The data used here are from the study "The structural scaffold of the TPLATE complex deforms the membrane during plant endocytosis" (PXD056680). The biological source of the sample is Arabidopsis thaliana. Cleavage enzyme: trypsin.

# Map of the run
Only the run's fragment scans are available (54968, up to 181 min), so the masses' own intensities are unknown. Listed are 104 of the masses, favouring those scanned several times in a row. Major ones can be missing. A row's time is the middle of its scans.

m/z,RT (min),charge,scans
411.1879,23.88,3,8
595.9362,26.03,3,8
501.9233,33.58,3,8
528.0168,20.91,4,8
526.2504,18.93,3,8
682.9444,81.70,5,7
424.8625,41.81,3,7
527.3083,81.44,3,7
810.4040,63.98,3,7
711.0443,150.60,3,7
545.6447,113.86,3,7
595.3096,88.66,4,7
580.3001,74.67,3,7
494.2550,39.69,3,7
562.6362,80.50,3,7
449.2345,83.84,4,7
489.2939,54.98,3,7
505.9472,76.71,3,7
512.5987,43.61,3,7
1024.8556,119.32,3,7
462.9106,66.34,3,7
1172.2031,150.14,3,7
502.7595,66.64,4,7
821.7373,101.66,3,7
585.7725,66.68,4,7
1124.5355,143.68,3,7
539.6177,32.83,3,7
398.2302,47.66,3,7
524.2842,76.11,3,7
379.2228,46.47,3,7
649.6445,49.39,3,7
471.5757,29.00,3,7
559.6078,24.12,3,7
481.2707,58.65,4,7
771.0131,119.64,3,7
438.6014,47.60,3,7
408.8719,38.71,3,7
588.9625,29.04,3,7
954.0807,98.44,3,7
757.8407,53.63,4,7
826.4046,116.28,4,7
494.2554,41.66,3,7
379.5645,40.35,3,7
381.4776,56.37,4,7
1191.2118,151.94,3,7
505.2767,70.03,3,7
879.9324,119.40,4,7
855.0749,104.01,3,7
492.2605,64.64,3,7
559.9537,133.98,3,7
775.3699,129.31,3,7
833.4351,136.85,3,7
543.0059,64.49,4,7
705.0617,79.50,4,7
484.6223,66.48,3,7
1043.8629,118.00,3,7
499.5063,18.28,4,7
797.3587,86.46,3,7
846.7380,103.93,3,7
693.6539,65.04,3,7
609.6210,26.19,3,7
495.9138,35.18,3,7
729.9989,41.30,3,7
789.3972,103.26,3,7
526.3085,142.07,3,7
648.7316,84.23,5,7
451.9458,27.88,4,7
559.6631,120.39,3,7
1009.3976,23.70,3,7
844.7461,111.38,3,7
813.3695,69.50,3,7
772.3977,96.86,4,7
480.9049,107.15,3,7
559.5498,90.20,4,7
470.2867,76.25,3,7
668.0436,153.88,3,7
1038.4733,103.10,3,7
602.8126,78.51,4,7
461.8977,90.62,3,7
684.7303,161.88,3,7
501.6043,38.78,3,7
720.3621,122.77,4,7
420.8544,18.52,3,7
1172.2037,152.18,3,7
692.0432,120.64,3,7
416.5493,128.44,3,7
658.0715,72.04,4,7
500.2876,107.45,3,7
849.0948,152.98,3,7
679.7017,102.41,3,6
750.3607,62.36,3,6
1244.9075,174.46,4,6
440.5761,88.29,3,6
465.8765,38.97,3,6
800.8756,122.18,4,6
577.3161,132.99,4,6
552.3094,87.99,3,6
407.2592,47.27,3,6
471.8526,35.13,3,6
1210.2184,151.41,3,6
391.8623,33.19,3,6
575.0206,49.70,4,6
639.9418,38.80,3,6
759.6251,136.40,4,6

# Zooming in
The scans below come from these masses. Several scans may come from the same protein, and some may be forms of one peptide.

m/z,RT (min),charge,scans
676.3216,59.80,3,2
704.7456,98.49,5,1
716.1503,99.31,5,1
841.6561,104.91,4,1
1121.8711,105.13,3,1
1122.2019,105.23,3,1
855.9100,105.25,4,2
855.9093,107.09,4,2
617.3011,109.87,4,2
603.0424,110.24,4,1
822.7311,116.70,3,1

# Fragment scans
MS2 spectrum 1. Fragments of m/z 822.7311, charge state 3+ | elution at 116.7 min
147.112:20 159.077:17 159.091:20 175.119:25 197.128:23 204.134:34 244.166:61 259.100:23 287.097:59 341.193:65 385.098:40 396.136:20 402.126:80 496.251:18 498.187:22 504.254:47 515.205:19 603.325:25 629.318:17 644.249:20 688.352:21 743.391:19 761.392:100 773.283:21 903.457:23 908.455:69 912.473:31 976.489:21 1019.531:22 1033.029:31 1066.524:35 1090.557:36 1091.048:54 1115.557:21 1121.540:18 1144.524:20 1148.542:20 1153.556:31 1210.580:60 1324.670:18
Candidates, best first:
1) (cam)-NDDLEELKELGSGTFGTVYHGK: medium, 65%
2) ND(cam)DLEELKELGSGTFGTVYHGK: very low, 5%
The site of the modification is ambiguous.
Matched peaks, taking the likeliest candidate: 147.112 is y1; 159.077 is internal GT; 204.134 is y2; 259.100 is a2; 287.097 is b2; 341.193 is y3; 385.098 is b3-NH3; 402.126 is b3; 496.251 is y9-H2O++; 498.187 is b4-NH3; 504.254 is y4; 515.205 is b4; 603.325 is y5; 644.249 is b5; 761.392 is y7; 773.283 is b6; 903.457 is y17-NH3++; 908.455 is y8; 976.489 is y18++; 1033.029 is y19++; 1066.524 is y10; 1153.556 is y11; 1210.580 is y12

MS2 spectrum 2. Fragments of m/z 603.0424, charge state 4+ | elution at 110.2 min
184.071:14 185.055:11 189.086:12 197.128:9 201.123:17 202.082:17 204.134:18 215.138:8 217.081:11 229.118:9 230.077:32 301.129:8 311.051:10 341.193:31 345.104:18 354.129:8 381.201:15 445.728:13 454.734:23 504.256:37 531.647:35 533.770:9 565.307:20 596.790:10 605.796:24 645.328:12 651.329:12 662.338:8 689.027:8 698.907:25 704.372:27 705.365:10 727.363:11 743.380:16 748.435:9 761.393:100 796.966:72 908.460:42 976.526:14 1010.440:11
Candidates, best first:
1) NDDLEELKELGSGTFGTVYHGK: high, 99%
Matched peaks: 201.123 is internal TV; 202.082 is a2; 204.134 is y2; 229.118 is internal DL; 230.077 is b2; 301.129 is internal YH; 341.193 is y3; 345.104 is b3; 381.201 is y7++; 445.728 is y8-H2O++; 454.734 is y8++; 504.256 is y4; 533.770 is y10++; 596.790 is y12-H2O++; 605.796 is y12++; 651.329 is y18+++; 662.338 is y13++; 689.027 is y19+++; 704.372 is y6; 727.363 is y20+++; 743.380 is y7-H2O; 761.393 is y7; 908.460 is y8

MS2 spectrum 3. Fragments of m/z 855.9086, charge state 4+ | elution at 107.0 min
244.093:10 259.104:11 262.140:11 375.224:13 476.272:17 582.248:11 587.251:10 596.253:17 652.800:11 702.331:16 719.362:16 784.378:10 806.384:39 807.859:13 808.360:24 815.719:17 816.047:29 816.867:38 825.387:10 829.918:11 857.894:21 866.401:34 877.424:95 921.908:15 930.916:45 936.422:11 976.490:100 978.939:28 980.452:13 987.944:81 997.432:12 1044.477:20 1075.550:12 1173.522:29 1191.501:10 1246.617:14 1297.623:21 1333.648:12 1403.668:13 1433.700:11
Candidates, best first:
1) EAAGISHEDSH(cam)IVNDVENISGNVVASNETLDK: low, 50%
2) EAAGISH(cam)EDSHIVNDVENISGNVVASNETLDK: very low, 20%
3) EAAGISHE(cam)DSHIVNDVENISGNVVASNETLDK: very low, 5%
4) E(cam)AAGISHEDSHIVNDVENISGNVVASNETLDK: very low, 5%
The site of the modification is ambiguous.
Matched peaks, taking the likeliest candidate: 244.093 is internal EN; 259.104 is internal SGN; 262.140 is y2; 375.224 is y3; 476.272 is y4; 587.251 is b11-H2O++; 596.253 is b11++; 652.800 is b12++; 702.331 is b13++; 719.362 is y6; 806.384 is y7; 807.859 is b15-H2O++; 808.360 is b15-NH3++; 815.719 is b23+++; 816.047 is b23+++ M+1; 816.867 is b15++; 857.894 is b16-NH3++; 866.401 is b16++; 877.424 is y8; 921.908 is b17-H2O++; 930.916 is b17++; 976.490 is y9; 978.939 is b18-H2O++; 987.944 is b18++; 997.432 is b10; 1044.477 is b19++; 1075.550 is y10; 1173.522 is b22++; 1191.501 is b11; 1246.617 is y12; 1333.648 is y13; 1403.668 is b13

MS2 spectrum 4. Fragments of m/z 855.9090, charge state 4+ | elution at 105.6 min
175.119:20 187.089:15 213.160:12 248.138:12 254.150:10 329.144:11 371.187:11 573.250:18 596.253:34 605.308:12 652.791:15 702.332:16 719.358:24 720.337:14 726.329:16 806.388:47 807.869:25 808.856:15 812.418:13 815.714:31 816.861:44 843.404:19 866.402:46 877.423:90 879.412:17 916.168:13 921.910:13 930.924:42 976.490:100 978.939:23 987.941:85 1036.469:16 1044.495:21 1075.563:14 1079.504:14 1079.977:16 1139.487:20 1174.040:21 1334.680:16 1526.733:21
Candidates, best first:
1) EAAGISH(cam)EDSHIVNDVENISGNVVASNETLDK: very low, 15%
2) EAAGISHEDSH(cam)IVNDVENISGNVVASNETLDK: very low, 15%
The site of the modification is ambiguous.
Matched peaks, taking the likeliest candidate: 213.160 is internal IV; 329.144 is b4; 596.253 is b11++; 605.308 is y5; 652.791 is b12++; 702.332 is b13++; 719.358 is y6; 806.388 is y7; 807.869 is b15-H2O++; 815.714 is b23+++; 816.861 is b15++; 866.402 is b16++; 877.423 is y8; 921.910 is b17-H2O++; 930.924 is b17++; 976.490 is y9; 978.939 is b18-H2O++; 987.941 is b18++; 1044.495 is b19++; 1075.563 is y10; 1079.504 is b20-NH3++

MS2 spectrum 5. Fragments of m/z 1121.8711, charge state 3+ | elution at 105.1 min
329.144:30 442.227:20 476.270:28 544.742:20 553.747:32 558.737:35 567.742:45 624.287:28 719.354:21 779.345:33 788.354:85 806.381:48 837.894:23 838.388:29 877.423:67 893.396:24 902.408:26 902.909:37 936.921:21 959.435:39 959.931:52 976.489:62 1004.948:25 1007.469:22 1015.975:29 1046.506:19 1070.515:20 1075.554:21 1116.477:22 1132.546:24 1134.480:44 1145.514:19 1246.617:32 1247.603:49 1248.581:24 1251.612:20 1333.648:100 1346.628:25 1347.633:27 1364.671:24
Candidates, best first:
1) EAAGISHEDSHIVNDVENISGNVVASNETLDK: high, 99%
Matched peaks: 329.144 is b4; 442.227 is b5; 476.270 is y4; 558.737 is b11-H2O++; 567.742 is b11++; 624.287 is b12++; 719.354 is y6; 779.345 is b15-H2O++; 788.354 is b15++; 806.381 is y7; 837.894 is b16++; 877.423 is y8; 893.396 is b17-H2O++; 902.408 is b17++; 902.909 is b17++ M+1; 959.435 is b18++; 959.931 is b18++ M+1; 976.489 is y9; 1007.469 is b19-NH3++; 1015.975 is b19++; 1075.554 is y10; 1116.477 is b11-H2O; 1134.480 is b11; 1246.617 is y12; 1333.648 is y13; 1346.628 is b13; 1347.633 is b13 M+1

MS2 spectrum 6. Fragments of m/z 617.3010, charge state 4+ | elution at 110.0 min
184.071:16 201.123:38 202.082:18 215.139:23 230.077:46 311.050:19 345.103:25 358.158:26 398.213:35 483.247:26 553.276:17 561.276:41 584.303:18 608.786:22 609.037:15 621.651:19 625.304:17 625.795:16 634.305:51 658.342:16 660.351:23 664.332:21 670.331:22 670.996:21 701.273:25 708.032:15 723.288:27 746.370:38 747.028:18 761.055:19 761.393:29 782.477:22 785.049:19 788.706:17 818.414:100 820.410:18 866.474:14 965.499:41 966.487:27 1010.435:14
Against scan 2, the neutral mass is about 57.03 Da heavier. Shared peaks include that scan's b2 and b3. Moved by the same mass, divided by the ion's charge: scan 2's y4 to 561.276, y6 to 761.393, y7 to 818.414, y8++ to 483.247, y12++ to 634.305.
Candidates, best first:
1) NDDLEELKELGSGTFGTVYH(cam)GK: medium, 70%
Matched peaks: 201.123 is internal TV; 202.082 is a2; 230.077 is b2; 345.103 is b3; 358.158 is internal DLE; 398.213 is y3; 483.247 is y8++; 553.276 is y10-H2O++; 561.276 is y4; 584.303 is y16+++; 625.304 is y12-H2O++; 625.795 is y12-NH3++; 634.305 is y12++; 660.351 is y5; 670.331 is y18+++; 708.032 is y19+++; 746.370 is y20+++; 761.393 is y6; 818.414 is y7

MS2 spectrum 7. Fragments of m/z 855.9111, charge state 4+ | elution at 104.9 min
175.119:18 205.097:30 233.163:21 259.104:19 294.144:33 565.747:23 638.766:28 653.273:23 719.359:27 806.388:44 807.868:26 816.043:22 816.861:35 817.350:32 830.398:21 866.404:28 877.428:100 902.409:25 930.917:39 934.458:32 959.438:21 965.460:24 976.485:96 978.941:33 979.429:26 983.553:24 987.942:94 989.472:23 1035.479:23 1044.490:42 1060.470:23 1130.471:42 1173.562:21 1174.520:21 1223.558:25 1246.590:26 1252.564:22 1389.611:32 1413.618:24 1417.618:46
Candidates, best first:
1) EAAGISH(cam)EDSHIVNDVENISGNVVASNETLDK: very low, 15%
2) EAAGISHEDSH(cam)IVNDVENISGNVVASNETLDK: very low, 15%
The site of the modification is ambiguous.
Matched peaks, taking the likeliest candidate: 259.104 is internal SGN; 719.359 is y6; 806.388 is y7; 807.868 is b15-H2O++; 816.861 is b15++; 866.404 is b16++; 877.428 is y8; 930.917 is b17++; 976.485 is y9; 978.941 is b18-H2O++; 979.429 is b18-NH3++; 987.942 is b18++; 1035.479 is b19-H2O++; 1044.490 is b19++

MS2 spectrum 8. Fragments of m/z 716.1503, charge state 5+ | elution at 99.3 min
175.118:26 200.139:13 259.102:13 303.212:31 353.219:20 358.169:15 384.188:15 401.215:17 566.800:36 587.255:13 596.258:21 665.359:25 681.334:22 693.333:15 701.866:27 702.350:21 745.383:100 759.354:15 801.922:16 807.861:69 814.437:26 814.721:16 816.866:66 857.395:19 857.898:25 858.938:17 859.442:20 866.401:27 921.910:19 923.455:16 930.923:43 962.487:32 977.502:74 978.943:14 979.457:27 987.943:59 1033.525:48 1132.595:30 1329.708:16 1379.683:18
Candidates, best first:
1) EAAGISH(cam)EDSHIVNDVENISGNVVASNETLDKR: very low, 10%
2) EAAGISHEDSH(cam)IVNDVENISGNVVASNETLDKR: very low, 10%
3) (cam)-EAAGISHEDSHIVNDVENISGNVVASNETLDKR: very low, 10%
The site of the modification is ambiguous.
Matched peaks, taking the likeliest candidate: 175.118 is y1; 259.102 is internal SGN; 303.212 is y2; 358.169 is internal SGNV; 401.215 is y3-NH3; 566.800 is y10++; 587.255 is b11-H2O++; 596.258 is b11++; 693.333 is b13-H2O++; 701.866 is y13++; 745.383 is y14++; 759.354 is b14++; 801.922 is y15++; 807.861 is b15-H2O++; 816.866 is b15++; 857.395 is b16-H2O++; 857.898 is b16-NH3++; 858.938 is y16++; 859.442 is y16++ M+1; 866.401 is b16++; 921.910 is b17-H2O++; 923.455 is y17++; 930.923 is b17++; 962.487 is y8; 978.943 is b18-H2O++; 987.943 is b18++; 1033.525 is y9; 1132.595 is y10

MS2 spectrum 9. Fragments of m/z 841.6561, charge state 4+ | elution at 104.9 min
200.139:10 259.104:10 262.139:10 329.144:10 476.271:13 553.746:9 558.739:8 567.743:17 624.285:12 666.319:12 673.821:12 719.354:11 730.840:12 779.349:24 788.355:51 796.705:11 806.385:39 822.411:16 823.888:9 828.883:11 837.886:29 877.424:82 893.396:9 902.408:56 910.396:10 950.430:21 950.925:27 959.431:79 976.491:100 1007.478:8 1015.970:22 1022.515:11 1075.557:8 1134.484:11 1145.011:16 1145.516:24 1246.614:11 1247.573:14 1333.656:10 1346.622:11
The same neutral mass as scan 5, at another charge and at about the same time. The peaks in common include scan 5's y4, y6, y7, y8, y9, y10, y12 and y13.
Candidates, best first:
1) EAAGISHEDSHIVNDVENISGNVVASNETLDK: high, 98%
Matched peaks: 259.104 is internal SGN; 262.139 is y2; 329.144 is b4; 476.271 is y4; 558.739 is b11-H2O++; 567.743 is b11++; 624.285 is b12++; 666.319 is b7; 673.821 is b13++; 719.354 is y6; 730.840 is b14++; 779.349 is b15-H2O++; 788.355 is b15++; 796.705 is b23+++; 806.385 is y7; 828.883 is b16-H2O++; 837.886 is b16++; 877.424 is y8; 893.396 is b17-H2O++; 902.408 is b17++; 910.396 is b9; 950.430 is b18-H2O++; 950.925 is b18-NH3++; 959.431 is b18++; 976.491 is y9; 1015.970 is b19++; 1075.557 is y10; 1134.484 is b11; 1145.011 is b22++; 1145.516 is b22++ M+1; 1246.614 is y12; 1247.573 is b12; 1333.656 is y13; 1346.622 is b13

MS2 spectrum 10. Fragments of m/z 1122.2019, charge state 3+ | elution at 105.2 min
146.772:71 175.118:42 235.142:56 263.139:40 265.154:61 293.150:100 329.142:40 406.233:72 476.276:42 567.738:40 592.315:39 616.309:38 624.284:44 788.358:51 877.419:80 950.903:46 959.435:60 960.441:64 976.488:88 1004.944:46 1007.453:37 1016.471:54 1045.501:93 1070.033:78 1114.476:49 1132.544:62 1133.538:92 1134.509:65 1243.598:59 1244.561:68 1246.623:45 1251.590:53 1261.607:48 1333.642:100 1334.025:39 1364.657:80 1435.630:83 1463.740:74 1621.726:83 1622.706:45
Candidates, best first:
1) EAAGISHEDSHIVNDVENISGNVVASNETLDK isolated at M+1: medium, 75%
2) EAAGISHEDSHIVNDVEN(deam)ISGNVVASNETLDK: very low, 10%
Deamidation and a 13C precursor both add about 1 Da.
Matched peaks, taking the likeliest candidate: 329.142 is b4; 476.276 is y4; 567.738 is b11++; 624.284 is b12++; 788.358 is b15++; 877.419 is y8; 950.903 is b18-NH3++; 959.435 is b18++; 976.488 is y9; 1007.453 is b19-NH3++; 1246.623 is y12; 1333.642 is y13; 1435.630 is b28-H2O++

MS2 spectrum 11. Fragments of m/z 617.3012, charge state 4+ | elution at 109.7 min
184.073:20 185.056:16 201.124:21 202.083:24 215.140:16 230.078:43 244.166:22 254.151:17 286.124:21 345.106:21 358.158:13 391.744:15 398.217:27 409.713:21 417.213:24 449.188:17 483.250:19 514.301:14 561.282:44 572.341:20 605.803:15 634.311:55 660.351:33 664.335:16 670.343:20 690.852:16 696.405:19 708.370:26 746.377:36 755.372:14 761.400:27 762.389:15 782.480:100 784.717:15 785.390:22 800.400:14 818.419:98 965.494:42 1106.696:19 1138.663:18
Against scan 2, this peptide measures about 57.04 Da heavier. Shared peaks include scan 2's b2 and b3. Moved by the same mass, divided by the ion's charge: that scan's y4 to 561.282, y6 to 761.400, y7 to 818.419, y7++ to 409.713, y8 to 965.494.
Candidates, best first:
1) NDDLEELKELGSGTFGTVYH(cam)GK: medium, 70%
Matched peaks: 201.124 is internal TV; 202.083 is a2; 230.078 is b2; 345.106 is b3; 398.217 is y3; 409.713 is y7++; 483.250 is y8++; 561.282 is y4; 605.803 is y11++; 634.311 is y12++; 660.351 is y5; 670.343 is y18+++; 690.852 is y13++; 746.377 is y20+++; 755.372 is y14++; 761.400 is y6; 784.717 is y21+++; 800.400 is y7-H2O; 818.419 is y7; 965.494 is y8

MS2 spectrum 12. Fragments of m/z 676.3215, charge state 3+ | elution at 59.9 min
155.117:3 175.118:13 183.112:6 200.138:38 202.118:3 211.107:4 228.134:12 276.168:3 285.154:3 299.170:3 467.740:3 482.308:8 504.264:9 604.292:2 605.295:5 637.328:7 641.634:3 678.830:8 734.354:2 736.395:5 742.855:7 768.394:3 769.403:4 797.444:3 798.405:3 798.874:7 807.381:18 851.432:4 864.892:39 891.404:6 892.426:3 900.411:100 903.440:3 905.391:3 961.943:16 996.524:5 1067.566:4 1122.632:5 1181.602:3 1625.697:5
Candidates, best first:
1) NLADEQFSDRDVAYIDR: high, 99%
Matched peaks: 175.118 is y1; 200.138 is a2; 202.118 is y3++; 211.107 is b2-NH3; 228.134 is b2; 299.170 is b3; 504.264 is y8++; 605.295 is y10++; 637.328 is y5; 678.830 is y11++; 736.395 is y6; 742.855 is y12++; 807.381 is y13++; 864.892 is y14++; 891.404 is y15-H2O++; 900.411 is y15++; 905.391 is b8

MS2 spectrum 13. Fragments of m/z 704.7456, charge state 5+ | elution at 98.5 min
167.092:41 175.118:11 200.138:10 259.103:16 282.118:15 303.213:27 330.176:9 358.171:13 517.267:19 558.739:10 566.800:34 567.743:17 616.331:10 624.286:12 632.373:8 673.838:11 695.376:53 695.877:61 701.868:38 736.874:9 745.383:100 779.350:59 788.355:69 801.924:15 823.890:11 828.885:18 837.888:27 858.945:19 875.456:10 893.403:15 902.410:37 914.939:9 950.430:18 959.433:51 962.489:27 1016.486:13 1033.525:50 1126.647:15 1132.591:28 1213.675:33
Against scan 9, the neutral mass is about 156.10 Da heavier. Shared peaks include that scan's b11++, b12++, b15++, b16++, b17++ and b18++. Moved by the same mass: scan 9's y4 to 632.373 (y5 here), y6 to 875.456 (y7 here), y7 to 962.489 (y8 here), y8 to 1033.525 (y9 here), y9 to 1132.591 (y10 here).
Candidates, best first:
1) EAAGISHEDSHIVNDVENISGNVVASNETLDKR: high, 99%
Matched peaks: 175.118 is y1; 259.103 is internal SGN; 303.213 is y2; 358.171 is internal SGNV; 517.267 is y9++; 558.739 is b11-H2O++; 566.800 is y10++; 567.743 is b11++; 616.331 is y11++; 624.286 is b12++; 632.373 is y5; 701.868 is y13++; 736.874 is y14-NH3++; 745.383 is y14++; 779.350 is b15-H2O++; 788.355 is b15++; 801.924 is y15++; 828.885 is b16-H2O++; 837.888 is b16++; 858.945 is y16++; 875.456 is y7; 893.403 is b17-H2O++; 902.410 is b17++; 950.430 is b18-H2O++; 959.433 is b18++; 962.489 is y8; 1033.525 is y9; 1132.591 is y10

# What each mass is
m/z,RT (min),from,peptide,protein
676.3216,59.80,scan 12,NLADEQFSDRDVAYIDR,Protein kinase domain-containing protein (A0A5S9UQU0)
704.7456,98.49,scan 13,EAAGISHEDSHIVNDVENISGNVVASNETLDKR,Protein kinase domain-containing protein (A0A5S9UQU0)
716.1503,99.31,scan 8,EAAGISH(cam)EDSHIVNDVENISGNVVASNETLDKR (only a guess),"Protein kinase domain-containing protein (A0A5S9UQU0), if the peptide is right"
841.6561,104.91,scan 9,EAAGISHEDSHIVNDVENISGNVVASNETLDK,Protein kinase domain-containing protein (A0A5S9UQU0)
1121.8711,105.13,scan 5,EAAGISHEDSHIVNDVENISGNVVASNETLDK,Protein kinase domain-containing protein (A0A5S9UQU0)
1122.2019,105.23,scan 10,EAAGISHEDSHIVNDVENISGNVVASNETLDK isolated at M+1 (uncertain),Protein kinase domain-containing protein (A0A5S9UQU0)
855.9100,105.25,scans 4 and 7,EAAGISH(cam)EDSHIVNDVENISGNVVASNETLDK (only a guess),"Protein kinase domain-containing protein (A0A5S9UQU0), if the peptide is right"
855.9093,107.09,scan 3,EAAGISHEDSH(cam)IVNDVENISGNVVASNETLDK (site uncertain),Protein kinase domain-containing protein (A0A5S9UQU0)
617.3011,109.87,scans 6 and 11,NDDLEELKELGSGTFGTVYH(cam)GK (uncertain),"Protein kinase domain-containing protein (A0A5S9UQU0), if the peptide is right"
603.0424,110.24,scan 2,NDDLEELKELGSGTFGTVYHGK,Protein kinase domain-containing protein (A0A5S9UQU0)
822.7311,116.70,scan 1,(cam)-NDDLEELKELGSGTFGTVYHGK (uncertain),"Protein kinase domain-containing protein (A0A5S9UQU0), if the peptide is right"

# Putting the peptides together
- Scans 2, 3, 5, 9, 10, 12 and 13: 4 peptides of Protein kinase domain-containing protein (At1g16270, A0A5S9UQU0). These scans cover residues 636-668, 758-774 and 860-881 of its 1147 residues. Scans 1, 4, 6, 7, 8 and 11 may belong here too.